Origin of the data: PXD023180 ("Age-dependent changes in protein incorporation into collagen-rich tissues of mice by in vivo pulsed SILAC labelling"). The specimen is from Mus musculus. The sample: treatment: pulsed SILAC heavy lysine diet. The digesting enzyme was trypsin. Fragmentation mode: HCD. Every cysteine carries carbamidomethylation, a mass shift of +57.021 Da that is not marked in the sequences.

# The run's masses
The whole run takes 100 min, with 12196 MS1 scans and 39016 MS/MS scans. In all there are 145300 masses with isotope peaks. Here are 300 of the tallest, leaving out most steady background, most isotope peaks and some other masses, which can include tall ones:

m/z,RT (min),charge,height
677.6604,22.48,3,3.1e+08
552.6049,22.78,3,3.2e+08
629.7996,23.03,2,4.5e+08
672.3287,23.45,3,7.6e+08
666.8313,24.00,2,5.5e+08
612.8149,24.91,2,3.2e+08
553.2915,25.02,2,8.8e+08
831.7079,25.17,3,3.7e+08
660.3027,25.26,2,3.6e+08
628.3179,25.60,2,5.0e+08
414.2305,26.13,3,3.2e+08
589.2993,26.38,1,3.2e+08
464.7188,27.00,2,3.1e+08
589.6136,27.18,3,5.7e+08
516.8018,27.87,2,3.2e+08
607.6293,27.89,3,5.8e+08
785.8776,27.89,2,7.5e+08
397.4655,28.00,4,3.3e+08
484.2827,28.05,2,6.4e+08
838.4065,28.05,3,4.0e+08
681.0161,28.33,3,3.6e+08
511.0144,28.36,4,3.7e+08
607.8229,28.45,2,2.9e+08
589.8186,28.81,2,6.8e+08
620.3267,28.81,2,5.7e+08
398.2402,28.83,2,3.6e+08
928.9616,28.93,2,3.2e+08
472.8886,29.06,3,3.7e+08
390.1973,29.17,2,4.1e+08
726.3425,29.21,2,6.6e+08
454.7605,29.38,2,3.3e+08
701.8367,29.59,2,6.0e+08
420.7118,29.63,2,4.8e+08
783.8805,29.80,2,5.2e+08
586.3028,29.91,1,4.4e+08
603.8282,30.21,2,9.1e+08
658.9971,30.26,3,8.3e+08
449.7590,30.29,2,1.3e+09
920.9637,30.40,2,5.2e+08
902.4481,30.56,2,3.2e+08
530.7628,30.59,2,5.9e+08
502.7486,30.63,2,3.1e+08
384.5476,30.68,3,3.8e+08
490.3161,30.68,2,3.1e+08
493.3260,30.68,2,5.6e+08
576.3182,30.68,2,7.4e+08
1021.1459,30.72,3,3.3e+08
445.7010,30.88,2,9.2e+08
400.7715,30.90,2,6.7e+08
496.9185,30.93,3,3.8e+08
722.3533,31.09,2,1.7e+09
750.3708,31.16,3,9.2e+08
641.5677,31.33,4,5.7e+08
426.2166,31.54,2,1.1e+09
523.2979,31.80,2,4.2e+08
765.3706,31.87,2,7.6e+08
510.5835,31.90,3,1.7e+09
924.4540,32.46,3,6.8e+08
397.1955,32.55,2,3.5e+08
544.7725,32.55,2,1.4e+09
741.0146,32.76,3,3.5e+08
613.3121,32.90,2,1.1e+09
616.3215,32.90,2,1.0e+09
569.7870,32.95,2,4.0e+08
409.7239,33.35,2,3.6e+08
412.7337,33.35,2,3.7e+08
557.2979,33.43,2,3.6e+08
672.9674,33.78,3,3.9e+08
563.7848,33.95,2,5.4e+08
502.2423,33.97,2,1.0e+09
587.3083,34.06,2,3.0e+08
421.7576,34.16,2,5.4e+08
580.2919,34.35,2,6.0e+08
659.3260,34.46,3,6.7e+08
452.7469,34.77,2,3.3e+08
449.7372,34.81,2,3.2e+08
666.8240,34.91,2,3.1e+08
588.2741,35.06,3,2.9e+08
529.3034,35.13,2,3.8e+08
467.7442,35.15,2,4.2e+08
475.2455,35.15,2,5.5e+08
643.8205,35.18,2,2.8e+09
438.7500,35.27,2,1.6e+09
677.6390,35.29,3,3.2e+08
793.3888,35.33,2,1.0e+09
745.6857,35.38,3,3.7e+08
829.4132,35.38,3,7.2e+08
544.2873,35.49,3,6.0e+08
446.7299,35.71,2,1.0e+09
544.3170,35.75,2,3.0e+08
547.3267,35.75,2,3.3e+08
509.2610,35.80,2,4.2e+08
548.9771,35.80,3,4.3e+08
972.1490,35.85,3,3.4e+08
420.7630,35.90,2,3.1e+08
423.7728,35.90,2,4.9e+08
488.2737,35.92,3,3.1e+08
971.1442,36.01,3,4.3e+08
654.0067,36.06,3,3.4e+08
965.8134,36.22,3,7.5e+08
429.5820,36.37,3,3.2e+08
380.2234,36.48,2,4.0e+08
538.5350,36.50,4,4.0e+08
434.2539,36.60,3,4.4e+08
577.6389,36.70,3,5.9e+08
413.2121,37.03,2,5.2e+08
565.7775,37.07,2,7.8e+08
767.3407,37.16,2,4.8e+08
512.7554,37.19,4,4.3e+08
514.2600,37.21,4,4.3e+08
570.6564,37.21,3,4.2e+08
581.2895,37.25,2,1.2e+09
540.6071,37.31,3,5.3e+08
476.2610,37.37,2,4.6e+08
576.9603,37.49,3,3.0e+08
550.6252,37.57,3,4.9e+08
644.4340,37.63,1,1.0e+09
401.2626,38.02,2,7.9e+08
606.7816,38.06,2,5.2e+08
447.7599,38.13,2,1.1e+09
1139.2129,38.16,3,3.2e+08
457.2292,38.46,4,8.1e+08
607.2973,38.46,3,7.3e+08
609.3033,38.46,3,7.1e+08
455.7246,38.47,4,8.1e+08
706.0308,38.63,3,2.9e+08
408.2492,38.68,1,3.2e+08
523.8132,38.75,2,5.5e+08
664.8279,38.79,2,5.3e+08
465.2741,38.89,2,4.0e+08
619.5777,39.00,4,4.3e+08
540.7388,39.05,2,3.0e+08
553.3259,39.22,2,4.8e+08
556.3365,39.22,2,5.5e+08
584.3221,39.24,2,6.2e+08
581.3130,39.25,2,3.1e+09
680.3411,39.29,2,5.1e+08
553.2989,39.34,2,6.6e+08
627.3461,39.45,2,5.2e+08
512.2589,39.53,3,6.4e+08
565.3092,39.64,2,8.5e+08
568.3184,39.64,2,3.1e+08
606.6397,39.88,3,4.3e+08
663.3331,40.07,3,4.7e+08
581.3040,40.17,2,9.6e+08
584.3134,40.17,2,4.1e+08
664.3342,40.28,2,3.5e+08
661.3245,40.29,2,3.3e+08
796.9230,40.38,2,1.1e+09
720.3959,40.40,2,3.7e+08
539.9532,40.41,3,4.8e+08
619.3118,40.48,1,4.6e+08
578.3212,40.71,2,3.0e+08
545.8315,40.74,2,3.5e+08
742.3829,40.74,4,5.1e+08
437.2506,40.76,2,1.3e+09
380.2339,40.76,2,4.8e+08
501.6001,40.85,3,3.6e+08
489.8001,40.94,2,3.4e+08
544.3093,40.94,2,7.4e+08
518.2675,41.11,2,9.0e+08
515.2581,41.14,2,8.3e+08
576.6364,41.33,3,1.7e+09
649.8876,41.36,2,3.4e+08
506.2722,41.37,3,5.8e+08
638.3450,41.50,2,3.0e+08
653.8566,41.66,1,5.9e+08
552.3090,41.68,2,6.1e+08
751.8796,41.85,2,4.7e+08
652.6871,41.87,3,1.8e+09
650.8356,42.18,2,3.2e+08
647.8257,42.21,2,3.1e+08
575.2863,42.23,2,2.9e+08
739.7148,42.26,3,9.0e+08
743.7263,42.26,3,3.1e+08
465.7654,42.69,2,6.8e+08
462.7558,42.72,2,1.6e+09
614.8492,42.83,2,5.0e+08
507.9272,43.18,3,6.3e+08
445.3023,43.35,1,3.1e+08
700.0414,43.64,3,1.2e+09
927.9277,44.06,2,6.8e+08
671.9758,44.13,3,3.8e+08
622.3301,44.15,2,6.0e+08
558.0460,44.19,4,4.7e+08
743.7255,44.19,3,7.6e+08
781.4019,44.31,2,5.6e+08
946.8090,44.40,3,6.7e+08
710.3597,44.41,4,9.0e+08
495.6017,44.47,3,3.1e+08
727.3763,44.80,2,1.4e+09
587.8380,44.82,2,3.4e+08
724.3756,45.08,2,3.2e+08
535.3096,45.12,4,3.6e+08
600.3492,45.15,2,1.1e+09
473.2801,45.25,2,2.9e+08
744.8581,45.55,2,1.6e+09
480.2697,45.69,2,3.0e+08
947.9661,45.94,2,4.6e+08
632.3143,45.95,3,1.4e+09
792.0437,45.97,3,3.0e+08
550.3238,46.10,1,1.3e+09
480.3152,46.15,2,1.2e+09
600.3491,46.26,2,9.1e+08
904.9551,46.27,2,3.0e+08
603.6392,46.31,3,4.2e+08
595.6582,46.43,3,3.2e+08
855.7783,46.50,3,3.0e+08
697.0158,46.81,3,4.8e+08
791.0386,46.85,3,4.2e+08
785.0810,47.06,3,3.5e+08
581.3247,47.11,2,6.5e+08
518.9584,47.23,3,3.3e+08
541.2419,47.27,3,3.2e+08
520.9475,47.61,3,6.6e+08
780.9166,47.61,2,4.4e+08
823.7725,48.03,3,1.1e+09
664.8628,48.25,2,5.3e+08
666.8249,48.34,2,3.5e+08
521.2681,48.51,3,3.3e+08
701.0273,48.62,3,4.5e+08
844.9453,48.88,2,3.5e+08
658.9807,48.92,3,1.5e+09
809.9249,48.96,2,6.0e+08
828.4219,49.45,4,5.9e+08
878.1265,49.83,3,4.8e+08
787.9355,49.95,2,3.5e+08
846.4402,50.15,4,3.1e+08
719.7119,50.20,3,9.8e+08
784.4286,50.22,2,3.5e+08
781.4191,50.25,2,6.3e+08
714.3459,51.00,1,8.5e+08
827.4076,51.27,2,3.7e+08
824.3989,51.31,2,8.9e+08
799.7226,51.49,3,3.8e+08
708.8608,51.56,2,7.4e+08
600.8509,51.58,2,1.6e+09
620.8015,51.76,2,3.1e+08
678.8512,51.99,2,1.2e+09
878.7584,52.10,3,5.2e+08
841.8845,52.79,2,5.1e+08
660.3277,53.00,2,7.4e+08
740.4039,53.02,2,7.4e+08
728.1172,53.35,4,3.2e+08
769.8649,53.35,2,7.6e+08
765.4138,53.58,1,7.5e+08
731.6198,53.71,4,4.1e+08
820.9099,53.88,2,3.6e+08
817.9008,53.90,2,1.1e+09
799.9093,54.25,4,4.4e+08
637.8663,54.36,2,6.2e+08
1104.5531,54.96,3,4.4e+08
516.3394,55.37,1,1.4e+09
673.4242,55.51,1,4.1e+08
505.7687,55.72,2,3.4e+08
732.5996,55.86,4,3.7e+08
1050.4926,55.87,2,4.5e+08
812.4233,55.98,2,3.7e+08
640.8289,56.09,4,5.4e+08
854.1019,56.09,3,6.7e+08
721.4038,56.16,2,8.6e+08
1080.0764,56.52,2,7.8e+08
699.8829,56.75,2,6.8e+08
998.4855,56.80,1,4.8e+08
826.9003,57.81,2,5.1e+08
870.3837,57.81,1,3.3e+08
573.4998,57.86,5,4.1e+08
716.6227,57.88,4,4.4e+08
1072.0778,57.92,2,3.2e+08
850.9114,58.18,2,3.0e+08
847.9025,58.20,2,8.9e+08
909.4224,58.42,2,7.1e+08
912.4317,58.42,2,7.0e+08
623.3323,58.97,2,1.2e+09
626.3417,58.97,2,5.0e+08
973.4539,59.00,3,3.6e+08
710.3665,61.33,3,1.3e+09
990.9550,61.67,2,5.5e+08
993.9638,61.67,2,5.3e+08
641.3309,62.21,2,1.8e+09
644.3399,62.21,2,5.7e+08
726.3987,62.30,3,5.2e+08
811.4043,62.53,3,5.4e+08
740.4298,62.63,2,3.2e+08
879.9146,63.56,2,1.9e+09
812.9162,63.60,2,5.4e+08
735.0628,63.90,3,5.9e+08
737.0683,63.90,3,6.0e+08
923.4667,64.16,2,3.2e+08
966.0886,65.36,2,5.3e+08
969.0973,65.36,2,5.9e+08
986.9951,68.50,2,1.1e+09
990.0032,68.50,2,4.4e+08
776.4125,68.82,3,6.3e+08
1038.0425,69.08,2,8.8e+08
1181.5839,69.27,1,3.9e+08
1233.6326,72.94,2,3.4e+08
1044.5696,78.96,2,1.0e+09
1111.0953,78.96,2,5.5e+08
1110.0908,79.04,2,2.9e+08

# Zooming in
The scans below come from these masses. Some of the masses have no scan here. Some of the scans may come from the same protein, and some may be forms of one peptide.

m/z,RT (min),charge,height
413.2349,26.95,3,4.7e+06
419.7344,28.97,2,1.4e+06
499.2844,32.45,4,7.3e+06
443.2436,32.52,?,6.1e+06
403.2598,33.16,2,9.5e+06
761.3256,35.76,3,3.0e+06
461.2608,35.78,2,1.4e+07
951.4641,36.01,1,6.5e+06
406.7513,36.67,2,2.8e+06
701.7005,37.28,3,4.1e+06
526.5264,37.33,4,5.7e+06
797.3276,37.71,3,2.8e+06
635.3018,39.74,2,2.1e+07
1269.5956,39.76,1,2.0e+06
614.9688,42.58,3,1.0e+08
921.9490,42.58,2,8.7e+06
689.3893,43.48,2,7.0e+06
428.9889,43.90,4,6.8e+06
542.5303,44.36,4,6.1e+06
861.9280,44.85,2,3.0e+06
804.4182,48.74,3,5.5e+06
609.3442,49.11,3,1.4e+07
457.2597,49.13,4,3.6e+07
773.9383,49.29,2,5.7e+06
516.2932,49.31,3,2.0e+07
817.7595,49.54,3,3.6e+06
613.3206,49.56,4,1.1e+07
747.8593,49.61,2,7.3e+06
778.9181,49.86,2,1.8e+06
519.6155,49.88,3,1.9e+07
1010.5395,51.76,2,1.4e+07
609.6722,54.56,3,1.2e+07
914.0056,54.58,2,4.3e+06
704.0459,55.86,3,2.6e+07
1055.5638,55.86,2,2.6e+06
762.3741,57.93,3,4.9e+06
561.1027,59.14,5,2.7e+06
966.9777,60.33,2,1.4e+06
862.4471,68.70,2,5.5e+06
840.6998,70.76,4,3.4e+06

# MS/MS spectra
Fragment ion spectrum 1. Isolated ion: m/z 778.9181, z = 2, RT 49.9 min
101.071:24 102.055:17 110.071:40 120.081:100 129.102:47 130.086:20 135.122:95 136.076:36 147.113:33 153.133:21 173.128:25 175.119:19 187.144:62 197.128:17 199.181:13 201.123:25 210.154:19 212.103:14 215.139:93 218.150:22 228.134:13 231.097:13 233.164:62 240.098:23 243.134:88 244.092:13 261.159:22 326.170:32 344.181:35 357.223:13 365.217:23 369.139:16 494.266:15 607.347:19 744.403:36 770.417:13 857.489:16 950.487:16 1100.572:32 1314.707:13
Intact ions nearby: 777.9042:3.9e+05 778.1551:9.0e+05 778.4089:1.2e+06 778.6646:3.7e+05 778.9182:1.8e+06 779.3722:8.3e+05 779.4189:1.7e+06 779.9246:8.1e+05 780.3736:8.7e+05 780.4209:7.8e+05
Interpreted peaks: y1 (147.113) | y2 (218.150) | y3 (365.217) | y4 (494.266) | y5 (607.347) | y6 (744.403) | y7 (857.489) | y9 (1100.572) | y11 (1314.707) | b2 (243.134) | b3 (344.181) | b8 (950.487) | y1-H2O (129.102) | y1-NH3 (130.086) | y2-NH3 (201.123) | b3-H2O (326.170) | a2 (215.139) | internal ET (231.097) | internal DQ (244.092) | imm Q (101.071) | imm E (102.055) | imm H (110.071) | imm F (120.081)
Top candidate: LETIDQLHLEFAK (confident)

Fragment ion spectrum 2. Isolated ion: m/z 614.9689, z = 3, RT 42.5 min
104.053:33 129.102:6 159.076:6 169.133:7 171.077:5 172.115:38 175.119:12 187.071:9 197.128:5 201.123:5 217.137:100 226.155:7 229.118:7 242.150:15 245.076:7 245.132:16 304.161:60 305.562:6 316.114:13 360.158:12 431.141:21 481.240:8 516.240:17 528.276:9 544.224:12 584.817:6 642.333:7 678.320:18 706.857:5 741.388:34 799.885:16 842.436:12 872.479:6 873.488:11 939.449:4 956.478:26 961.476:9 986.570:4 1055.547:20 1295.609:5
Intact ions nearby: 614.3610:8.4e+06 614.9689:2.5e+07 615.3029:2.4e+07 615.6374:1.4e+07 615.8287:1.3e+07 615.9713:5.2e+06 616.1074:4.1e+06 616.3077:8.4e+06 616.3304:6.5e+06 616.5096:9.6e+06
Interpreted peaks: y1 (175.119) | y2 (304.161) | y4 (516.240) | y6 (741.388) | y7 (842.436) | y8 (956.478) | y9 (1055.547) | y9^2 (528.276) | y10^2 (584.817) | y11^2 (642.333) | y12^2 (706.857) | y14^2 (799.885) | b2 (245.132) | b3 (360.158) | y8-NH3 (939.449) | a2 (217.137) | internal DA-CO (159.076) | internal DA (187.071) | internal LD-CO (201.123) | internal PK (226.155) | internal LD (229.118) | internal ED (245.076) | internal DAE (316.114) | internal DAED (431.141) | imm M (104.053)
Top candidate: MLDAEDIVNTPKPDER (confident)

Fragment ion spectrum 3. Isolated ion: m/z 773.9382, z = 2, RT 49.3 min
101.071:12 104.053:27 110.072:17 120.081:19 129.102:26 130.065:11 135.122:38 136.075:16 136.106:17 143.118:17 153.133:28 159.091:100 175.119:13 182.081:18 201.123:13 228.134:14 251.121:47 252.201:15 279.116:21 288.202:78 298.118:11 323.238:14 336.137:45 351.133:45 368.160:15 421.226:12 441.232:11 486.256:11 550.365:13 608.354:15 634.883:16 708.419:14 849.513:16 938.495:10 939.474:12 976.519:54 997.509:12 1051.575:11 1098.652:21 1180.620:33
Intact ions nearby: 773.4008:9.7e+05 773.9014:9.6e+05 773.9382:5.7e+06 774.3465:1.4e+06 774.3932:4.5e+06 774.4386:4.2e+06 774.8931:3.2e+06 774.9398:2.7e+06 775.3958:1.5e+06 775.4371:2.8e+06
Interpreted peaks: y1 (153.133) | y2 (252.201) | y3 (323.238) | y5 (550.365) | y8 (849.513) | y10 (1098.652) | y12^2 (634.883) | y13^2 (708.419) | b2 (279.116) | b3 (336.137) | b9 (997.509) | y1-H2O (135.122) | y1-NH3 (136.106) | a2 (251.121) | imm Q (101.071) | imm M (104.053) | imm F (120.081)
Top candidate: MFGIDK(+6)DAIVQAVK(+6) (confident)

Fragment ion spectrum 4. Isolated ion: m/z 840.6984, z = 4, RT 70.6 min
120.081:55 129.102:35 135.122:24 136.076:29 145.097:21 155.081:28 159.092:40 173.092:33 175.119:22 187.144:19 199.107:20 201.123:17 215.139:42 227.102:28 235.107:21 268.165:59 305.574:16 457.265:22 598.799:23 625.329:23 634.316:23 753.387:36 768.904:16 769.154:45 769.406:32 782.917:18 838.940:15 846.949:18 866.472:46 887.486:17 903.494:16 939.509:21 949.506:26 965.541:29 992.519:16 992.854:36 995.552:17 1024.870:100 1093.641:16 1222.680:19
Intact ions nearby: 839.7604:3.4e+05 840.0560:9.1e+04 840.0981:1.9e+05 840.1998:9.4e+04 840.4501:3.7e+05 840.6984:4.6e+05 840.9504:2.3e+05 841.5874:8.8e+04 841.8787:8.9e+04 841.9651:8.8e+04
Interpreted peaks: y1 (175.119) | y5 (625.329) | y6 (753.387) | y7 (866.472) | y8 (965.541) | y9 (1093.641) | y10 (1222.680) | y13^2 (782.917) | y14^2 (846.949) | y15^2 (903.494) | y17^2 (995.552) | y23^3 (887.486) | y25^3 (949.506) | y26^3 (992.519) | y27^3 (1024.870) | y27^4 (768.904) | b2 (173.092) | b2-H2O (155.081) | b3-H2O (268.165) | a2 (145.097) | internal TL-CO (187.144) | internal PE-CO (199.107) | internal SI (201.123) | internal TL (215.139) | internal PE (227.102) | imm Y (136.076) | y27^4 isotope (769.154) | y27^4 2nd isotope (769.406) | y26^3 isotope (992.854)
Top candidate: ATLPEADGERQSILAIQNEVEKVIQSYSIR as its M+2 isotope (confident)

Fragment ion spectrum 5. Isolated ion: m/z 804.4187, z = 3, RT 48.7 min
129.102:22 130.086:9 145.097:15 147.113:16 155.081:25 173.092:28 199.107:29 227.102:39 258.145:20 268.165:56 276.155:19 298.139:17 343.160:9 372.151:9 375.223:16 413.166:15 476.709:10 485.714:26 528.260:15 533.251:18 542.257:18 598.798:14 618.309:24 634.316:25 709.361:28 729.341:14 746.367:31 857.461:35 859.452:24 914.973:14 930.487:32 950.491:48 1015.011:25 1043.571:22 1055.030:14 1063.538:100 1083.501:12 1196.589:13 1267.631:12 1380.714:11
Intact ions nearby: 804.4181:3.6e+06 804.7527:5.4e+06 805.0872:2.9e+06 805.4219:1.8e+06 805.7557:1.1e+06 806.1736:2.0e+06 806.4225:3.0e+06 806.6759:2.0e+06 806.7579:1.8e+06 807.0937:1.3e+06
Interpreted peaks: y1 (147.113) | y2 (276.155) | y3 (375.223) | y5 (618.309) | y6 (746.367) | y7 (859.452) | y8 (930.487) | y9 (1043.571) | y15^2 (857.461) | y16^2 (914.973) | y17^2 (950.491) | y18^2 (1015.011) | y19^2 (1063.538) | y19^3 (709.361) | b2 (173.092) | y1-H2O (129.102) | y1-NH3 (130.086) | y2-H2O (258.145) | y6-NH3 (729.341) | y19-NH3^2 (1055.030) | b2-H2O (155.081) | b3-H2O (268.165) | a2 (145.097) | internal PE-CO (199.107) | internal PE (227.102) | internal PEA (298.139) | internal NEV (343.160) | internal QNE (372.151) | internal PEAD (413.166)
Top candidate: ATLPEADGERQSILAIQNEVEK (confident)

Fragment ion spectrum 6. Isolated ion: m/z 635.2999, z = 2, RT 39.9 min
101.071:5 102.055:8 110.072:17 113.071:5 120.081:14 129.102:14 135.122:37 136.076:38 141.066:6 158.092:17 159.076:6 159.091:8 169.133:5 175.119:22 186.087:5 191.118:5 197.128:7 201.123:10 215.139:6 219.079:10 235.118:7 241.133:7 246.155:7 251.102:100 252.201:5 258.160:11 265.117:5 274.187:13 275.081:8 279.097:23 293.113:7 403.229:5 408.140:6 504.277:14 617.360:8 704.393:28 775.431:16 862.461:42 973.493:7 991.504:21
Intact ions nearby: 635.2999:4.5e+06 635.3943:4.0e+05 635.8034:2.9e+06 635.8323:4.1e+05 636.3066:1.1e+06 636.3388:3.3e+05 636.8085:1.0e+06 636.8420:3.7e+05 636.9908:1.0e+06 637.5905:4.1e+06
Interpreted peaks: y1 (175.119) | y2 (274.187) | y3 (403.229) | y4 (504.277) | y5 (617.360) | y6 (704.393) | y7 (775.431) | y8 (862.461) | y9 (991.504) | b2 (279.097) | b3 (408.140) | y1-NH3 (158.092) | y9-H2O (973.493) | a2 (251.102) | internal SA-H2O (141.066) | internal SA (159.076) | internal LT-H2O (197.128) | internal SL (201.123) | internal LT (215.139) | internal YE-CO (265.117) | internal YE (293.113) | imm E (102.055) | imm Y (136.076)
Top candidate: DYESASLTEVR (confident)

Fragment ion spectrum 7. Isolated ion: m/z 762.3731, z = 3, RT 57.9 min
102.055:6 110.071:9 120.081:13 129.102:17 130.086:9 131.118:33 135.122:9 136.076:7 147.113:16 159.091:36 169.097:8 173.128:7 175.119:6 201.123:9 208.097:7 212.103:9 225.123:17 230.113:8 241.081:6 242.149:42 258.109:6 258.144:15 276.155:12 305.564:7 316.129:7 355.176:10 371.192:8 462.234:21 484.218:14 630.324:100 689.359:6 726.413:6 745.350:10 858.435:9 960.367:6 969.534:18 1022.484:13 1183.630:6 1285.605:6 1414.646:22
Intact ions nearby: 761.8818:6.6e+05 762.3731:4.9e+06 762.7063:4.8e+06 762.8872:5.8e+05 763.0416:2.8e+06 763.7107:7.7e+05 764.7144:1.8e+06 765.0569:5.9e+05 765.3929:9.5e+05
Interpreted peaks: y1 (147.113) | y2 (276.155) | y3 (462.234) | y5 (630.324) | y6 (745.350) | y7 (858.435) | y16^2 (1022.484) | b2 (242.149) | b3 (371.192) | y1-H2O (129.102) | y1-NH3 (130.086) | y2-H2O (258.144) | b2-NH3 (225.123) | internal PA (169.097) | internal QE-CO (230.113) | internal QE (258.109) | internal EW (316.129) | internal PAW (355.176) | internal PAWE (484.218) | imm E (102.055) | imm W (159.091)
Top candidate: IQEEEWDRDLLLDPAWEK (fairly confident)

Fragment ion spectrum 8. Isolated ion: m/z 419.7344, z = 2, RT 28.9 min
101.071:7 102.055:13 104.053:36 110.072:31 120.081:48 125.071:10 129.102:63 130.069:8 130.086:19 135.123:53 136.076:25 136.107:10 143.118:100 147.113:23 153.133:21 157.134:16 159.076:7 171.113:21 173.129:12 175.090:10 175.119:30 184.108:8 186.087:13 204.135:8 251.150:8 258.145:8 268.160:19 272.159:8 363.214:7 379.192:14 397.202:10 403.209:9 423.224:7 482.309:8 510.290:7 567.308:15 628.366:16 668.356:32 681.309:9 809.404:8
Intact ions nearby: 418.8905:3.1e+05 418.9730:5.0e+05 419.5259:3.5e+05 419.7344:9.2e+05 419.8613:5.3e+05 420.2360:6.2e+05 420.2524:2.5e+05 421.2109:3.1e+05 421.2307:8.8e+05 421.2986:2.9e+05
Interpreted peaks: y1 (153.133) | y2 (268.160) | y3 (397.202) | y4 (510.290) | y5 (567.308) | y6 (668.356) | b2 (171.113) | b3 (272.159) | y1-H2O (135.123) | y1-NH3 (136.107) | y3-H2O (379.192) | a2 (143.118) | imm E (102.055)
Top candidate: GITGIEDK(+6) (confident)

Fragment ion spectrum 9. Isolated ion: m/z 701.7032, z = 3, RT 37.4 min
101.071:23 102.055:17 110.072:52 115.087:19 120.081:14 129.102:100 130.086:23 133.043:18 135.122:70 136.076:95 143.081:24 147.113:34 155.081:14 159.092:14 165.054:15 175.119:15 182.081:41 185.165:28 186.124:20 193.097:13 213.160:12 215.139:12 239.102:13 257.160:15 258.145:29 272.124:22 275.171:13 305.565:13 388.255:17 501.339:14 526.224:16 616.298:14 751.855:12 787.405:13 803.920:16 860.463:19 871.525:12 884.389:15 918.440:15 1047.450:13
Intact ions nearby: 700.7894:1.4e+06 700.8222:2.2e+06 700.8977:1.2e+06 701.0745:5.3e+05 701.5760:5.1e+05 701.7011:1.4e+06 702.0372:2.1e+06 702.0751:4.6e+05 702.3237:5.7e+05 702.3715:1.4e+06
Interpreted peaks: y1 (147.113) | y2 (275.171) | y3 (388.255) | y4 (501.339) | y7 (871.525) | b5 (526.224) | b8 (884.389) | b9 (1047.450) | y1-H2O (129.102) | y1-NH3 (130.086) | y2-H2O (257.160) | y2-NH3 (258.145) | imm Q (101.071) | imm E (102.055) | imm H (110.072) | imm Y (136.076) | imm W (159.092)
Top candidate: ASTHETWAYGKEQILLQK (fairly confident)

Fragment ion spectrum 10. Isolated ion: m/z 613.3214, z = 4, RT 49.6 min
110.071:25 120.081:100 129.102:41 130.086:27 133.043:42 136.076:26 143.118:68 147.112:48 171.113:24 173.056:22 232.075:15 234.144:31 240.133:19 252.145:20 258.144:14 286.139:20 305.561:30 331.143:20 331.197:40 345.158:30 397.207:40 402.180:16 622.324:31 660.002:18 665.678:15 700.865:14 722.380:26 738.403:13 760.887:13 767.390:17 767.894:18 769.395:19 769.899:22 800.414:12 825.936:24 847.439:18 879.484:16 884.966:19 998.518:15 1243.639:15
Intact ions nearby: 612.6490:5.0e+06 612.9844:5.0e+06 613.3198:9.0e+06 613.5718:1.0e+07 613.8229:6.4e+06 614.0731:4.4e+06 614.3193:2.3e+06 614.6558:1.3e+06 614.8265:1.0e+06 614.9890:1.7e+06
Interpreted peaks: y1 (147.112) | y2 (234.144) | y3 (397.207) | y6 (738.403) | y10 (1243.639) | y10^2 (622.324) | y11^2 (700.865) | y12^2 (769.395) | y13^2 (825.936) | y16^3 (665.678) | y18^3 (722.380) | b2 (173.056) | b3 (286.139) | y1-H2O (129.102) | y1-NH3 (130.086) | y12-NH3^2 (760.887) | a3 (258.144) | internal GL-CO (143.118) | internal GL (171.113) | internal CA (232.075) | internal GLC (331.143) | internal LCA (345.158) | internal GLCA (402.180) | imm H (110.071) | imm C(cam) (133.043) | imm Y (136.076) | y12^2 isotope (769.899)
Top candidate: DGLGLCALIHR(cit)HRPDLIDYSK (fairly confident)

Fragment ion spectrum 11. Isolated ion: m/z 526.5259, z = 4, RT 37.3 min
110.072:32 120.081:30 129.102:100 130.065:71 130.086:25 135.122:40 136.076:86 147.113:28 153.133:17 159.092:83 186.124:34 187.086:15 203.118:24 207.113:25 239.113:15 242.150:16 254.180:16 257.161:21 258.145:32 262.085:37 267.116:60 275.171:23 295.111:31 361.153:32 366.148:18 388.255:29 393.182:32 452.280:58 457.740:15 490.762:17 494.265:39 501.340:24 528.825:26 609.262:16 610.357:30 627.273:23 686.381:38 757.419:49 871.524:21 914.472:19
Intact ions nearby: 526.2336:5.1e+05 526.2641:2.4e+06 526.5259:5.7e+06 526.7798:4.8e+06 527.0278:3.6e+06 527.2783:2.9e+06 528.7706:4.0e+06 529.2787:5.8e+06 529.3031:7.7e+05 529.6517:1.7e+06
Same neutral mass as scan 9, at another charge and at about the same time. The peaks in common include scan 9's y1, y2, y3, y4 and y7.
Interpreted peaks: y1 (147.113) | y2 (275.171) | y3 (388.255) | y4 (501.340) | y7 (871.524) | y9^2 (528.825) | y10^2 (610.357) | b6 (627.273) | y1-H2O (129.102) | y1-NH3 (130.086) | y2-H2O (257.161) | y2-NH3 (258.145) | b6-H2O (609.262) | imm H (110.072) | imm Y (136.076) | imm W (159.092)
Top candidate: ASTHETWAYGKEQILLQK (fairly confident)

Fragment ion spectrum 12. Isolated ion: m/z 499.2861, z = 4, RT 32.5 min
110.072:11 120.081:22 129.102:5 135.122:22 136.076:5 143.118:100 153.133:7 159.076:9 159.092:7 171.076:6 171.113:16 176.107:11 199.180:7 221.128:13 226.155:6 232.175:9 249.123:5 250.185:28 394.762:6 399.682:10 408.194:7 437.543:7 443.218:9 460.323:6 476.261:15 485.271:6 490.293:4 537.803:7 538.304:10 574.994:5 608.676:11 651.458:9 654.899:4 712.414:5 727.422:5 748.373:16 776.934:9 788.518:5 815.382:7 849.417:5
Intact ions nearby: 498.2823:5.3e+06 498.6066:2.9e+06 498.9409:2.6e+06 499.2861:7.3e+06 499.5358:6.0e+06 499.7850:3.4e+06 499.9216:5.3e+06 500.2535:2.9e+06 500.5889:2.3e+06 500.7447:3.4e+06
Interpreted peaks: y1 (153.133) | y2 (250.185) | y4 (460.323) | y6 (651.458) | y7 (788.518) | y7^2 (394.762) | y11^2 (654.899) | y12^2 (712.414) | y13^2 (776.934) | y15^3 (574.994) | y16^3 (608.676) | b2 (171.113) | y1-H2O (135.122) | y2-H2O (232.175) | a2 (143.118) | internal TG (159.076) | imm H (110.072) | imm W (159.092)
Top candidate: GITGIEDK(+6)EAWHGK(+6)PLPK(+6) (confident)

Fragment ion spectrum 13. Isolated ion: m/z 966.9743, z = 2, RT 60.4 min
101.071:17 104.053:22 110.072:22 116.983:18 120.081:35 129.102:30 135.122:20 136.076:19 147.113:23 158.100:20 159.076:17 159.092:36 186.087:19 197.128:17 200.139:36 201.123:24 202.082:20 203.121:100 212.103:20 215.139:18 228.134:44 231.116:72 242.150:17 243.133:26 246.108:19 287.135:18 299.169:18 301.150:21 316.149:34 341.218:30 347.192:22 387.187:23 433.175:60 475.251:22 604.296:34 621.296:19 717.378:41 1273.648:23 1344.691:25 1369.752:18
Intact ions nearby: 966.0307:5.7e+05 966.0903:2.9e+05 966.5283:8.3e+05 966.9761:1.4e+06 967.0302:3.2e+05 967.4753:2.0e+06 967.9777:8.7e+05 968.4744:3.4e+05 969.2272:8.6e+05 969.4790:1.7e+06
Interpreted peaks: y1 (147.113) | y3 (347.192) | y4 (475.251) | y5 (604.296) | y6 (717.378) | b2 (231.116) | b4 (433.175) | y1-H2O (129.102) | a2 (203.121) | internal IAG (242.150) | internal SDI (316.149) | internal SDIA (387.187) | imm Q (101.071) | imm M (104.053) | imm W (159.092)
Top candidate: MVSDIAGAWQR(cit)LEQAEK (tentative)

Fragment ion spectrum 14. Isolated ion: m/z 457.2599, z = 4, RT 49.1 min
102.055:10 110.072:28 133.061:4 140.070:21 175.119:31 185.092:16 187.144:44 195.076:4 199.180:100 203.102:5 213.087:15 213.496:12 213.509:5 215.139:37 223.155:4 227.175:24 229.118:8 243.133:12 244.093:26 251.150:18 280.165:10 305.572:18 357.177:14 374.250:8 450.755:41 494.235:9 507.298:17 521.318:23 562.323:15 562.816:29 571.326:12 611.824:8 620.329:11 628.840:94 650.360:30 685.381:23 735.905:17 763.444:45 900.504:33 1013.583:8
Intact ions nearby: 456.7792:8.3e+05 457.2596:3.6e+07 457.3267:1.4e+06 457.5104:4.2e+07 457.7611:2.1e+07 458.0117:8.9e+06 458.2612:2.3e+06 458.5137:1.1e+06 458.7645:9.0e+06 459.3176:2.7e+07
Interpreted peaks: y1 (175.119) | y3 (374.250) | y4 (521.318) | y5 (650.360) | y6 (763.444) | y7 (900.504) | y7^2 (450.755) | y8 (1013.583) | y8^2 (507.298) | y9^2 (571.326) | y10^2 (628.840) | y12^2 (735.905) | b2 (227.175) | b6 (685.381) | y9-H2O^2 (562.323) | y9-NH3^2 (562.816) | y10-NH3^2 (620.329) | a2 (199.180) | internal TI-CO (187.144) | internal TI (215.139) | internal LH-CO (223.155) | internal ID (229.118) | internal LE (243.133) | internal DQ (244.093) | internal LH (251.150) | internal IDQ (357.177) | internal DQLH (494.235) | imm E (102.055) | imm H (110.072)
Top candidate: LLETIDQLHLEFAKR (confident)

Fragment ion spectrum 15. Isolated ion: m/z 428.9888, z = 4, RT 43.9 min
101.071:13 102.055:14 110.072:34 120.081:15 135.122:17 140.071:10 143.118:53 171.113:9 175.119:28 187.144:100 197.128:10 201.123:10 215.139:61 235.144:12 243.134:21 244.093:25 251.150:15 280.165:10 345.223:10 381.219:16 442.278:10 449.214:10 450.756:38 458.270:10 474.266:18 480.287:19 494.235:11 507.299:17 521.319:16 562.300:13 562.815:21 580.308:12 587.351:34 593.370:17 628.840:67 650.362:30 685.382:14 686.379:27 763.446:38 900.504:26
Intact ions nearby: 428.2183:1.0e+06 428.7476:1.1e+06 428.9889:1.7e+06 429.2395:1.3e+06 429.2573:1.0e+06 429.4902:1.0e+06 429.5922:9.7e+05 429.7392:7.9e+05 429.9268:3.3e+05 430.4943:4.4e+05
Compared with scan 14, the neutral mass is about 113.08 Da lighter. Recurring here: that scan's y1, y4, y5, y6, y7, y7^2, y8^2 and y10^2.
Interpreted peaks: y1 (175.119) | y4 (521.319) | y5 (650.362) | y6 (763.446) | y7 (900.504) | y7^2 (450.756) | y8^2 (507.299) | y9^3 (381.219) | y10^2 (628.840) | y11^2 (685.382) | b2 (243.134) | y9-NH3^2 (562.815) | a2 (215.139) | internal DQ (244.093) | internal LH (251.150) | internal DQLH (494.235) | imm Q (101.071) | imm E (102.055) | imm H (110.072) | imm F (120.081)
Top candidate: LETIDQLHLEFAKR (confident)

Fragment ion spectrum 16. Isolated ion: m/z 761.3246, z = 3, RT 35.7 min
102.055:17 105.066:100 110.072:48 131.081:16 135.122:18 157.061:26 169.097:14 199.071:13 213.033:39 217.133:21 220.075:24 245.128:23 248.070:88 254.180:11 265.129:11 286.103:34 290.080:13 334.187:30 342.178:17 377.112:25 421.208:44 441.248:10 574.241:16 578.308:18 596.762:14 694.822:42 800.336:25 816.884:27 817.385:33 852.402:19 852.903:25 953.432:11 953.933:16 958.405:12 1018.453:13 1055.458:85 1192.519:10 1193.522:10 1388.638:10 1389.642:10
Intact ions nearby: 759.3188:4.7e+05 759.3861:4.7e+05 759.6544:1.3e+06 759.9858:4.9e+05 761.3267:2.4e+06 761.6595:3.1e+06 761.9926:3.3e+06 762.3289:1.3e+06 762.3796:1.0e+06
Interpreted peaks: y2 (254.180) | y4 (574.241) | y6 (800.336) | y8 (958.405) | y9 (1055.458) | y10 (1192.519) | y10^2 (596.762) | y12 (1388.638) | y12^2 (694.822) | y14^2 (816.884) | y15^2 (852.402) | y17^2 (953.432) | b2 (248.070) | b3 (377.112) | y1-H2O (135.122) | a2 (220.075) | internal AP (169.097) | internal PF-CO (217.133) | internal PF (245.128) | internal CE (290.080) | internal PVH (334.187) | internal PFP (342.178) | internal PFPV (441.248) | internal PFPVH (578.308) | imm E (102.055) | imm H (110.072) | y14^2 isotope (817.385) | y15^2 isotope (852.903) | y17^2 isotope (953.933) | y10 isotope (1193.522) | y12 isotope (1389.642)
Top candidate: SCESDAPFPVHPGTPECCTK(+6) (confident)

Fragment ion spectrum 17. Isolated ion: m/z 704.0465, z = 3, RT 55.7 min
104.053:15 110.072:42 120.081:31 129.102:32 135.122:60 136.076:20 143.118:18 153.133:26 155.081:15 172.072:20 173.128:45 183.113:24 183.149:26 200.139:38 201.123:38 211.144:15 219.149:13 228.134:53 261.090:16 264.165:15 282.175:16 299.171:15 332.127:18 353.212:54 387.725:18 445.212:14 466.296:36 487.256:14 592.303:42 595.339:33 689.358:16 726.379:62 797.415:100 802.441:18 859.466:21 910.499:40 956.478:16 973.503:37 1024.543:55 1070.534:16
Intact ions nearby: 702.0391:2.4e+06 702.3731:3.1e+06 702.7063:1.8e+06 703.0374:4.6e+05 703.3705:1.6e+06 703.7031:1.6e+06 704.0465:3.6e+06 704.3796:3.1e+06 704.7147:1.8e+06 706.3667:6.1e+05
Interpreted peaks: y1 (153.133) | y2 (282.175) | y3 (353.212) | y4 (466.296) | y5 (595.339) | y6 (726.379) | y7 (797.415) | y8 (910.499) | y9 (1024.543) | b2 (228.134) | b5 (592.303) | b6 (689.358) | b7 (802.441) | b8 (859.466) | b9 (973.503) | b9^2 (487.256) | y1-H2O (135.122) | y2-H2O (264.165) | b9-NH3 (956.478) | a2 (200.139) | internal GN (172.072) | internal PI-CO (183.149) | internal PI (211.144) | internal ME (261.090) | internal NLA (299.171) | internal AME (332.127) | internal LAME (445.212) | imm M (104.053)
Top candidate: LNK(+6)DDPIGNINLAMEIAEK(+6) (confident)

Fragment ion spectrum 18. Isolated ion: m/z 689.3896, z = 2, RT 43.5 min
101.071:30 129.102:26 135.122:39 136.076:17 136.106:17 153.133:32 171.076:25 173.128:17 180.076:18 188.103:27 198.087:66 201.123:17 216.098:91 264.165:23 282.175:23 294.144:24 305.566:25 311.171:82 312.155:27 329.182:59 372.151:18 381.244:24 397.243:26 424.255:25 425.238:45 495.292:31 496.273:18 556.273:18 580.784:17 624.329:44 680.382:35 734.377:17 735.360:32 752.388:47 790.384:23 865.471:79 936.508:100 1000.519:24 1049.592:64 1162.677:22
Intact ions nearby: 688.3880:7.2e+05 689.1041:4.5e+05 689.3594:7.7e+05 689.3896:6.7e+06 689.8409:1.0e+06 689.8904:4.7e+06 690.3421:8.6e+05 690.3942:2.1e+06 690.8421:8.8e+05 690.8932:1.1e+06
Interpreted peaks: y1 (153.133) | y2 (282.175) | y3 (381.244) | y5 (624.329) | y6 (752.388) | y7 (865.471) | y8 (936.508) | y9 (1049.592) | y10 (1162.677) | b2 (216.098) | b3 (329.182) | y1-H2O (135.122) | y1-NH3 (136.106) | y2-H2O (264.165) | y6-H2O (734.377) | y6-NH3 (735.360) | b2-H2O (198.087) | b3-H2O (311.171) | b3-NH3 (312.155) | b4-H2O (424.255) | b4-NH3 (425.238) | b5-H2O (495.292) | b5-NH3 (496.273) | a1 (101.071) | a2 (188.103) | p-H2O^2 (680.382) | internal SI-CO (173.128) | internal SI (201.123) | internal QNE (372.151)
Top candidate: QSILAIQNEVEK(+6) (confident)

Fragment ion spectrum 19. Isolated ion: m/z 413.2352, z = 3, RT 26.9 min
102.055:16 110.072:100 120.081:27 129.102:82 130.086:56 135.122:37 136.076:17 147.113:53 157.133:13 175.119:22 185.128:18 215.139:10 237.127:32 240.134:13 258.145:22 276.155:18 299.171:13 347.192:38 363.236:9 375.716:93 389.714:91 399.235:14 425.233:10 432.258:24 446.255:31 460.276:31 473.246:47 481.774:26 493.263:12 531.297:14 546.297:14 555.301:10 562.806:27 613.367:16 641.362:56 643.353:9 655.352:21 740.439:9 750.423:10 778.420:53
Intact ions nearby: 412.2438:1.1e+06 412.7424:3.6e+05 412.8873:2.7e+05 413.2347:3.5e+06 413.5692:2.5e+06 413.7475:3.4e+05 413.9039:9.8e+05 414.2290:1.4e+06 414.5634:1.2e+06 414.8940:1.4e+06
Interpreted peaks: y1 (147.113) | y2 (276.155) | y3 (347.192) | y4 (460.276) | y5^2 (299.171) | y9^2 (562.806) | b3 (399.235) | b5 (641.362) | b6 (778.420) | b6^2 (389.714) | b7^2 (446.255) | b8^2 (481.774) | b9^2 (546.297) | y1-H2O (129.102) | y1-NH3 (130.086) | y2-H2O (258.145) | a2 (215.139) | a5 (613.367) | a6 (750.423) | internal LA-CO (157.133) | internal LA (185.128) | imm E (102.055) | imm H (110.072)
Top candidate: LERLEHLAEK (confident)

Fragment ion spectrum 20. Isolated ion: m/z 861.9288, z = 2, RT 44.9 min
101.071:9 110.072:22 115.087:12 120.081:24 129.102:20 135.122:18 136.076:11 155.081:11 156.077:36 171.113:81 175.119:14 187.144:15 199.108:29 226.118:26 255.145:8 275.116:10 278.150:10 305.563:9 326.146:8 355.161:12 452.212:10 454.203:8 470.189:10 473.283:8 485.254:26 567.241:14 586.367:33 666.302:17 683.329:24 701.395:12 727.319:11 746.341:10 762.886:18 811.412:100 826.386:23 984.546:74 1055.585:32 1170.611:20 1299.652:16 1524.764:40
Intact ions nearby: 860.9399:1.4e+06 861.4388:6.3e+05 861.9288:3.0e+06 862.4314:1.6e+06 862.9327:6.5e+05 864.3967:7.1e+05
Interpreted peaks: y1 (175.119) | y4 (473.283) | y5 (586.367) | y6 (701.395) | y9 (984.546) | y10 (1055.585) | y11 (1170.611) | y12 (1299.652) | y14 (1524.764) | y14^2 (762.886) | y15^2 (811.412) | b2 (199.108) | b3-H2O (278.150) | a2 (171.113) | internal PQ (226.118) | internal PQE (355.161) | internal PPQE (452.212) | internal PQED (470.189) | internal PPQED (567.241) | imm Q (101.071)
Top candidate: TPPQEDAPSVDIANIR (fairly confident)

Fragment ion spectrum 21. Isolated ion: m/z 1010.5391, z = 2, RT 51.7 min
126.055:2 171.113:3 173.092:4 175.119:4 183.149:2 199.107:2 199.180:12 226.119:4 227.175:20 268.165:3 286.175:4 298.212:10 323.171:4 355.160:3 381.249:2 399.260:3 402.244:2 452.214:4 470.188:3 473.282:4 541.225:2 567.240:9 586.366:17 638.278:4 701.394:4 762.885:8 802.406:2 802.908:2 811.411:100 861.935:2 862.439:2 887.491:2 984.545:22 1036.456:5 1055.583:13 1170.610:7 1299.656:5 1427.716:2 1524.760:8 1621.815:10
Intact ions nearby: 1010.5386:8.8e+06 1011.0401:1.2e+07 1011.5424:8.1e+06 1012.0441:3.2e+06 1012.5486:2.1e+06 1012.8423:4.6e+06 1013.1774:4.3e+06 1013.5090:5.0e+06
Against scan 20, the neutral mass is about 297.22 Da heavier. Shared peaks include scan 20's y6, y9, y10, y11, y12, y14, y14^2 and y15^2.
Interpreted peaks: y1 (175.119) | y3 (402.244) | y4 (473.282) | y5 (586.366) | y6 (701.394) | y8 (887.491) | y9 (984.545) | y10 (1055.583) | y11 (1170.610) | y12 (1299.656) | y13 (1427.716) | y14 (1524.760) | y14^2 (762.885) | y15 (1621.815) | y15^2 (811.411) | y16^2 (861.935) | b2 (227.175) | b3 (298.212) | b4 (399.260) | y15-H2O^2 (802.406) | b4-H2O (381.249) | a2 (199.180) | internal TP-CO (171.113) | internal AT (173.092) | internal TP (199.107) | internal PQ (226.119) | internal LAT-H2O (268.165) | internal LAT (286.175) | internal PPQ (323.171) | internal PQE (355.160) | internal PPQE (452.214) | internal PQED (470.188) | internal PQEDA (541.225) | internal PPQED (567.240) | internal PPQEDA (638.278) | y15-H2O^2 isotope (802.908) | y16^2 isotope (862.439)
Top candidate: ILATPPQEDAPSVDIANIR (confident)

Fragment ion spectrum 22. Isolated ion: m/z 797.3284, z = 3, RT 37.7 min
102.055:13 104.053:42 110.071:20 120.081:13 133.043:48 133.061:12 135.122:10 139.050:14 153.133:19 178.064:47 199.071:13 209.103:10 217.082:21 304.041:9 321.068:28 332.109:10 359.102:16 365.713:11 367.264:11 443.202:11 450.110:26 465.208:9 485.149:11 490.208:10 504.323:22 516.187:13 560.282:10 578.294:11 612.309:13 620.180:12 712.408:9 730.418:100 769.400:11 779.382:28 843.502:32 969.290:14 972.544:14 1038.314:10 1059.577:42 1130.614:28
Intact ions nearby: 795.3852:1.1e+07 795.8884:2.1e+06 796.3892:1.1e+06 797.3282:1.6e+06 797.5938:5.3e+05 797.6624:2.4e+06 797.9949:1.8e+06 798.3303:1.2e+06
Interpreted peaks: y1 (153.133) | y3 (367.264) | y4 (504.323) | y6 (730.418) | y6^2 (365.713) | y7 (843.502) | y8 (972.544) | y9 (1059.577) | y10 (1130.614) | b2 (321.068) | b3 (450.110) | b8 (969.290) | y1-H2O (135.122) | y6-H2O (712.408) | b5-H2O (620.180) | a1 (133.043) | internal ES-H2O (199.071) | internal ES (217.082) | internal SED (332.109) | internal PEHT (465.208) | internal PEHTI (578.294) | imm E (102.055) | imm M (104.053) | imm H (110.071)
Top candidate: CCESTSEDCMASELPEHTIK(+6) (confident)

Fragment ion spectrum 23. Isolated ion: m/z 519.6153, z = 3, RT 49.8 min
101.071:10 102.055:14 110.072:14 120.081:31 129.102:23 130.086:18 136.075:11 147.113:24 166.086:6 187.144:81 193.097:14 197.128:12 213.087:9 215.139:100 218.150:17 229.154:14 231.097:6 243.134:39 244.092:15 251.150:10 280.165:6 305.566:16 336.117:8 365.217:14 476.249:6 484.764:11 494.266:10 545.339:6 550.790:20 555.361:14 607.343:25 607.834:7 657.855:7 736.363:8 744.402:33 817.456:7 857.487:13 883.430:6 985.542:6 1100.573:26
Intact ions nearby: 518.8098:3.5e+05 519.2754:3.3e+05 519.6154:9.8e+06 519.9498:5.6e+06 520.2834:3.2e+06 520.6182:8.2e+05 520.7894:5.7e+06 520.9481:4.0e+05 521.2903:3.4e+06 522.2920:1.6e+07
Same neutral mass as scan 1, at another charge and at about the same time. The peaks in common include scan 1's b2, y1, y2, y3, y5, y6, y7 and y9.
Interpreted peaks: y1 (147.113) | y2 (218.150) | y3 (365.217) | y5 (607.343) | y6 (744.402) | y7 (857.487) | y8 (985.542) | y9 (1100.573) | y9^2 (550.790) | y11^2 (657.855) | b2 (243.134) | y1-H2O (129.102) | y1-NH3 (130.086) | y4-H2O (476.249) | y8-NH3^2 (484.764) | a2 (215.139) | internal ET-H2O (213.087) | internal ET (231.097) | internal DQ (244.092) | internal LH (251.150) | imm Q (101.071) | imm E (102.055) | imm H (110.072) | imm F (120.081)
Top candidate: LETIDQLHLEFAK (confident)

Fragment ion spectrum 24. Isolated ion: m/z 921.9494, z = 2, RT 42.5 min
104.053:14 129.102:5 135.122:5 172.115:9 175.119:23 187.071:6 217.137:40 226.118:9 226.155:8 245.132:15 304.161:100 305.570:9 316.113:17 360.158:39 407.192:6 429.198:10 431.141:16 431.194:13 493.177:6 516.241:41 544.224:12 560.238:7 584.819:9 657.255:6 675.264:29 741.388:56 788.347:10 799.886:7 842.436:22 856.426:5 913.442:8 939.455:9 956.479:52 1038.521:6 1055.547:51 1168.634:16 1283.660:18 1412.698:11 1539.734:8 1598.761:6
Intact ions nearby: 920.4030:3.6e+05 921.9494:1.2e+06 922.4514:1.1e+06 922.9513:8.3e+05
Same neutral mass as scan 2, at another charge and at about the same time. The peaks in common include that scan's y2, y4, y6, y7, y8, y9, y10^2 and y14^2.
Interpreted peaks: y1 (175.119) | y2 (304.161) | y4 (516.241) | y6 (741.388) | y7 (842.436) | y8 (956.479) | y9 (1055.547) | y10 (1168.634) | y10^2 (584.819) | y11 (1283.660) | y12 (1412.698) | y14 (1598.761) | y14^2 (799.886) | y15^2 (856.426) | b2 (245.132) | b3 (360.158) | b4 (431.194) | b5 (560.238) | b6 (675.264) | b7 (788.347) | b14 (1539.734) | y8-NH3 (939.455) | y9-NH3 (1038.521) | b6-H2O (657.255) | a2 (217.137) | p-NH3^2 (913.442) | internal DA (187.071) | internal PK (226.155) | internal DAE (316.113) | internal LDAE (429.198) | internal DAED (431.141) | imm M (104.053)
Top candidate: MLDAEDIVNTPKPDER (confident)

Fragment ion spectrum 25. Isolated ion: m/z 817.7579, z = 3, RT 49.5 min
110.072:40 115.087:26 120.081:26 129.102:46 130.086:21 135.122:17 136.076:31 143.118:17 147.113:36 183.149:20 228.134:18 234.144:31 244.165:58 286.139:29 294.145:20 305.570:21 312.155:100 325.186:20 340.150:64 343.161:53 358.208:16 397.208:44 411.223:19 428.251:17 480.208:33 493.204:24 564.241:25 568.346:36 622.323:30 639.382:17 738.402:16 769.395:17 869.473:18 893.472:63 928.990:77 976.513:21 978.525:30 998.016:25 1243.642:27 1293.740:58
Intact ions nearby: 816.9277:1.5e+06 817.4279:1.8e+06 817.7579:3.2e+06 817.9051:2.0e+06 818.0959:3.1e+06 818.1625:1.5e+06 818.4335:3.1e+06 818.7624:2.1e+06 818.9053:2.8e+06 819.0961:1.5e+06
Interpreted peaks: y1 (147.113) | y2 (234.144) | y3 (397.208) | y6 (738.402) | y10 (1243.642) | y10^2 (622.323) | b3 (286.139) | b4 (343.161) | y1-H2O (129.102) | y1-NH3 (130.086) | internal GLG (228.134) | imm H (110.072) | imm Y (136.076)
Top candidate: DGLGLCALIHRHRPDLIDYSK as its M+2 isotope (fairly confident)

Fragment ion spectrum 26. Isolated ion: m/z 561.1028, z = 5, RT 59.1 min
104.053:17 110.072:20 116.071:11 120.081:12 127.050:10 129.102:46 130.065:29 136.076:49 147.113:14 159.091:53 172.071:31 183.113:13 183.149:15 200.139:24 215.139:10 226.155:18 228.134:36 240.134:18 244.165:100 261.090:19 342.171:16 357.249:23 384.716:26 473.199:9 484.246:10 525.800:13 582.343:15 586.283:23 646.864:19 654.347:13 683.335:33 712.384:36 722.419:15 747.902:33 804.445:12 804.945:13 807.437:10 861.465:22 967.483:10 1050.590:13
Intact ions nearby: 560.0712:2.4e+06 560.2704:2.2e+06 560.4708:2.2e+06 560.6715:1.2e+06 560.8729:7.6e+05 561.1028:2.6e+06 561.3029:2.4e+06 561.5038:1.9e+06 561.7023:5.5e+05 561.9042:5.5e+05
Interpreted peaks: y1 (147.113) | y2 (244.165) | y3 (357.249) | y6 (722.419) | y9 (1050.590) | y9^2 (525.800) | y10^2 (582.343) | y11^2 (646.864) | y12^2 (712.384) | y13^2 (747.902) | y14^2 (804.445) | y15^2 (861.465) | b2 (228.134) | b5 (586.283) | b6 (683.335) | b6^2 (342.171) | b9 (967.483) | b9^2 (484.246) | b12^2 (654.347) | y1-H2O (129.102) | y2-H2O (226.155) | a2 (200.139) | internal GN (172.071) | internal ME (261.090) | internal NKDD (473.199) | imm M (104.053) | imm H (110.072) | y14^2 isotope (804.945)
Top candidate: LNKDDPIGNINLAMEIAEKHLDIPK (confident)

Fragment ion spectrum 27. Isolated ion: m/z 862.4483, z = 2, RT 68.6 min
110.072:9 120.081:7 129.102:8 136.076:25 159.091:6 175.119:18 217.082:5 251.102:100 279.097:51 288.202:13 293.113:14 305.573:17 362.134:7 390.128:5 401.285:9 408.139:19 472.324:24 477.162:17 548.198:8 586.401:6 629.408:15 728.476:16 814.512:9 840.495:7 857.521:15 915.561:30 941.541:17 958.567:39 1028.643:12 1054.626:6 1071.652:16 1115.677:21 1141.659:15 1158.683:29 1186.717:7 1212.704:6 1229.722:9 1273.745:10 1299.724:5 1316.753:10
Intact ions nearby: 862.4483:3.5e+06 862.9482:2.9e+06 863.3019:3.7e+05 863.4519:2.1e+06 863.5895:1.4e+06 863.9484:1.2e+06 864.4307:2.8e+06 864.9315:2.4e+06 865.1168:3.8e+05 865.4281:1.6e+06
Against scan 6, the neutral mass is about 454.30 Da heavier. Recurring here: scan 6's b2, b3 and y1. Moved by the same mass: that scan's y2 to 728.476 (y6 here), y3 to 857.521 (y7 here), y4 to 958.567 (y8 here), y5 to 1071.652 (y9 here), y6 to 1158.683 (y10 here).
Interpreted peaks: y1 (175.119) | y2 (288.202) | y3 (401.285) | y4 (472.324) | y5 (629.408) | y6 (728.476) | y7 (857.521) | y8 (958.567) | y9 (1071.652) | y10 (1158.683) | y11 (1229.722) | y12 (1316.753) | b2 (279.097) | b3 (408.139) | y7-NH3 (840.495) | y8-NH3 (941.541) | y9-NH3 (1054.626) | y10-NH3 (1141.659) | y11-NH3 (1212.704) | y12-NH3 (1299.724) | b3-H2O (390.128) | b4-H2O (477.162) | b5-H2O (548.198) | a2 (251.102) | internal ES (217.082) | internal YE (293.113) | imm Y (136.076)
Top candidate: DYESASLTEVR(cit)ALLR (fairly confident)

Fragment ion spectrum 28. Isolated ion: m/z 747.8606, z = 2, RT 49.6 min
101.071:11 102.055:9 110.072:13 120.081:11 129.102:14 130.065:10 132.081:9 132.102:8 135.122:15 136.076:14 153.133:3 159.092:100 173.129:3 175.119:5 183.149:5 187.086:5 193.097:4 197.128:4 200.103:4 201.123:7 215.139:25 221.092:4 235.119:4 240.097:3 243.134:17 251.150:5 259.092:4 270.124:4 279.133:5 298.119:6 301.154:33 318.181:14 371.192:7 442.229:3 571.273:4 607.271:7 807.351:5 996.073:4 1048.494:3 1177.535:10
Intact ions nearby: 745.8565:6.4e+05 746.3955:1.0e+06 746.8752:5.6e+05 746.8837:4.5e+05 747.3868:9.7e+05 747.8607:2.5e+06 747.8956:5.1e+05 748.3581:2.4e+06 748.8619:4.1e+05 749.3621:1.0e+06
Interpreted peaks: y1 (132.102) | y2 (318.181) | b2 (243.134) | b3 (371.192) | b4 (442.229) | b5 (571.273) | b9 (1048.494) | b10 (1177.535) | a2 (215.139) | internal GY-CO (193.097) | internal QA (200.103) | internal GY (221.092) | internal EE (259.092) | imm Q (101.071) | imm E (102.055) | imm Y (136.076) | imm W (159.092)
Top candidate: LEQAEKGYEEWL (confident)

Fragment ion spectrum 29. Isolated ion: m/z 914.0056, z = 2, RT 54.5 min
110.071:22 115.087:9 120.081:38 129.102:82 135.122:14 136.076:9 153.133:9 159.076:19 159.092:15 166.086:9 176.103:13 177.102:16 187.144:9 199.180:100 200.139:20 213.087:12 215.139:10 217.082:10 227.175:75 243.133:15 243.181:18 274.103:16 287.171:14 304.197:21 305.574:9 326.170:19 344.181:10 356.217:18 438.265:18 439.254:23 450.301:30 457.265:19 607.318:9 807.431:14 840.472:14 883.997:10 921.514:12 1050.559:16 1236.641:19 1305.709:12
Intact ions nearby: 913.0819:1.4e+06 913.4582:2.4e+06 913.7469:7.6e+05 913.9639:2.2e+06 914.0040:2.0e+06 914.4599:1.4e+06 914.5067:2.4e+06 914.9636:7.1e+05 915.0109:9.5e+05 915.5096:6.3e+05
Interpreted peaks: y1 (176.103) | y2 (304.197) | b2 (227.175) | b3 (356.217) | b4 (457.265) | b11 (1305.709) | y1-NH3 (159.076) | y2-NH3 (287.171) | b4-H2O (439.254) | a2 (199.180) | internal TI-CO (187.144) | internal AK (200.139) | internal TI (215.139) | internal LE (243.133) | internal LET-H2O (326.170) | internal LET (344.181) | imm H (110.071) | imm F (120.081)
Top candidate: LLETIDQLHLEFAKR(cit) (tentative)

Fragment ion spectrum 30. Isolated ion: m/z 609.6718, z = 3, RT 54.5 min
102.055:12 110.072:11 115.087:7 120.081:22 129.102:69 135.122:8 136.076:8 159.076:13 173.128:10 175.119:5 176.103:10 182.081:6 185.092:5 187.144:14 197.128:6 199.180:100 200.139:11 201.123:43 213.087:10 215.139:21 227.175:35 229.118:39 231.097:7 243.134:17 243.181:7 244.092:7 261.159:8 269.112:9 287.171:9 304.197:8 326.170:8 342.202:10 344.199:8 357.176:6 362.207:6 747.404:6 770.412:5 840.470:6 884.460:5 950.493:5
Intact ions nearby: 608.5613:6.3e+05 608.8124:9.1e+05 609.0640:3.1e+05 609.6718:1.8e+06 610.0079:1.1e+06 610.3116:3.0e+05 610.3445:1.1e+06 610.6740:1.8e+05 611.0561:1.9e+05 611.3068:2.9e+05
Interpreted peaks: y1 (176.103) | y2 (304.197) | y5^2 (326.170) | b2 (227.175) | y1-NH3 (159.076) | y2-NH3 (287.171) | y6-NH3 (747.404) | y7-NH3 (884.460) | a2 (199.180) | internal IDQ (357.176) | imm E (102.055) | imm H (110.072) | imm F (120.081)
Top candidate: LLETIDQLHLEFAKR(cit) (tentative)

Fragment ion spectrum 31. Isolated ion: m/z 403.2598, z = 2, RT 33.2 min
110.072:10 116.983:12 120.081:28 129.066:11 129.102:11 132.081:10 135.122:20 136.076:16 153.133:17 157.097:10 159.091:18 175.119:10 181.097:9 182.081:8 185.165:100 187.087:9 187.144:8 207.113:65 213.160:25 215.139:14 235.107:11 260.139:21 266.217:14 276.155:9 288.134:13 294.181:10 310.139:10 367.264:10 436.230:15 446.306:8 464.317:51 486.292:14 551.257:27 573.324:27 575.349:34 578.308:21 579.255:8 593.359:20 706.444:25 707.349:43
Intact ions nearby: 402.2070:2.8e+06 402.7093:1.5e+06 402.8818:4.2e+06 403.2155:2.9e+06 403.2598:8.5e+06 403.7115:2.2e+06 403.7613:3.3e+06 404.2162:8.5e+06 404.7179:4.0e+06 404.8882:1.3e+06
Interpreted peaks: y1 (153.133) | y2 (266.217) | y3 (367.264) | y4 (464.317) | y5 (593.359) | y6 (706.444) | b2 (213.160) | y1-H2O (135.122) | y4-H2O (446.306) | y5-H2O (575.349) | a2 (185.165)
Top candidate: VLEPTLK(+6) (confident)

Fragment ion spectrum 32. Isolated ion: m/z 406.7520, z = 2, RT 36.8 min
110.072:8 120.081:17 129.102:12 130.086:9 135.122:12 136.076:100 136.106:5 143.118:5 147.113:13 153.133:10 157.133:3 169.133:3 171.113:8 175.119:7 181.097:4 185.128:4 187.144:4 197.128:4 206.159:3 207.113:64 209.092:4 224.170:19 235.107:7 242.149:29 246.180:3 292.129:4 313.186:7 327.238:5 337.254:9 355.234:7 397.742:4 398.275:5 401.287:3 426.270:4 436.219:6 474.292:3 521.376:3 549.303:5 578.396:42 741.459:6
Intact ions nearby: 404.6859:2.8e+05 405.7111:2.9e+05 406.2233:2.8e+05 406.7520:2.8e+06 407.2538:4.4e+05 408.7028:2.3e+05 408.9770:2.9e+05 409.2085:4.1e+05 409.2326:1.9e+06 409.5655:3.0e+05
Interpreted peaks: y1 (153.133) | y2 (224.170) | y3 (337.254) | y5 (521.376) | y6 (578.396) | y7 (741.459) | b2 (235.107) | b3 (292.129) | y1-H2O (135.122) | y1-NH3 (136.106) | y2-H2O (206.159) | a2 (207.113) | p-H2O^2 (397.742) | internal GL-CO (143.118) | internal LA-CO (157.133) | internal GL (171.113) | internal LA (185.128) | internal GLA (242.149) | internal GLAL (355.234) | imm Y (136.076)
Top candidate: AYGLALAK(+6) (confident)

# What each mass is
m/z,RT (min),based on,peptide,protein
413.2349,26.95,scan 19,LERLEHLAEK,Actn2
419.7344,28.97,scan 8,GITGIEDK(+6),Tkt
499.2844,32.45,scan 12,GITGIEDK(+6)EAWHGK(+6)PLPK(+6),Tkt
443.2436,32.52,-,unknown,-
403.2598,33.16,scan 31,VLEPTLK(+6),Gc
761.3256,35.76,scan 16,SCESDAPFPVHPGTPECCTK(+6),Gc
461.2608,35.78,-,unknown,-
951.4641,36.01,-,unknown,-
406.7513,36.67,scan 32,AYGLALAK(+6),Tkt (or a close relative)
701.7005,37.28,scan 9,ASTHETWAYGKEQILLQK,Actn2
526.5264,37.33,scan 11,ASTHETWAYGKEQILLQK,Actn2
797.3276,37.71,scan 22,CCESTSEDCMASELPEHTIK(+6),Gc
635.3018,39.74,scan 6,DYESASLTEVR,Actn2
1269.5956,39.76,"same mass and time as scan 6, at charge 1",DYESASLTEVR,Actn2
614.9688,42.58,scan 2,MLDAEDIVNTPKPDER,Actn2
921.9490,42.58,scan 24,MLDAEDIVNTPKPDER,Actn2
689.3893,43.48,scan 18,QSILAIQNEVEK(+6),Actn2
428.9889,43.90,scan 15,LETIDQLHLEFAKR,Actn2
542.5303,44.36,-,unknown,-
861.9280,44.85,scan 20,TPPQEDAPSVDIANIR,Tkt
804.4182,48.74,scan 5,ATLPEADGERQSILAIQNEVEK,Actn2
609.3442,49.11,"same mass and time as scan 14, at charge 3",LLETIDQLHLEFAKR,Actn2
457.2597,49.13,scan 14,LLETIDQLHLEFAKR,Actn2
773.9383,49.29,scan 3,MFGIDK(+6)DAIVQAVK(+6),Tkt
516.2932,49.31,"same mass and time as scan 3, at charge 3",MFGIDK(+6)DAIVQAVK(+6),Tkt
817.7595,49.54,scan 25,DGLGLCALIHRHRPDLIDYSK as its M+2 isotope,Actn2
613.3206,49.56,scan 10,DGLGLCALIHR(cit)HRPDLIDYSK,Actn2
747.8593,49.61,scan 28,LEQAEKGYEEWL,Actn2 (or a close relative)
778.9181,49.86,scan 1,LETIDQLHLEFAK,Actn2
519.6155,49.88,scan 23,LETIDQLHLEFAK,Actn2
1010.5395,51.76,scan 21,ILATPPQEDAPSVDIANIR,Tkt
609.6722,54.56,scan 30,LLETIDQLHLEFAKR(cit) (only a guess),"Actn2, if the peptide is right"
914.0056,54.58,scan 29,LLETIDQLHLEFAKR(cit) (only a guess),"Actn2, if the peptide is right"
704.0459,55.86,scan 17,LNK(+6)DDPIGNINLAMEIAEK(+6),Actn2
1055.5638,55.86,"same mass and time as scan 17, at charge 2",LNK(+6)DDPIGNINLAMEIAEK(+6),Actn2
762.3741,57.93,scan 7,IQEEEWDRDLLLDPAWEK,Actn2
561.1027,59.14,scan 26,LNKDDPIGNINLAMEIAEKHLDIPK,Actn2
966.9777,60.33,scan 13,MVSDIAGAWQR(cit)LEQAEK (only a guess),"Actn2, if the peptide is right"
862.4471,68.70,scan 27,DYESASLTEVR(cit)ALLR,Actn2
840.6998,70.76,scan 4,ATLPEADGERQSILAIQNEVEKVIQSYSIR as its M+2 isotope,Actn2

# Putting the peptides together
- Scans 1, 2, 4, 5, 6, 7, 9, 10, 11, 14, 15, 17, 18, 19, 23, 24, 25, 26, 27 and 28: 16 peptides of Alpha-actinin-2 (Actn2, Q9JI91). These scans cover residues 21-38, 182-243, 378-389, 396-405, 410-442, 510-524 and 563-592 of its 894 residues. 1 of the peptides could also come from a close relative. Scans 13, 29 and 30 may belong here too.
- Scans 3, 8, 12, 20, 21 and 32: 6 peptides of Transketolase (Tkt, P40142). These scans cover residues 247-264, 284-302, 320-327 and 604-617 of its 623 residues. 1 of the peptides could also come from a close relative.
- Scans 16, 22 and 31: 3 peptides of Vitamin D-binding protein (Gc, P21614). These scans cover residues 95-114, 265-284 and 364-370 of its 476 residues.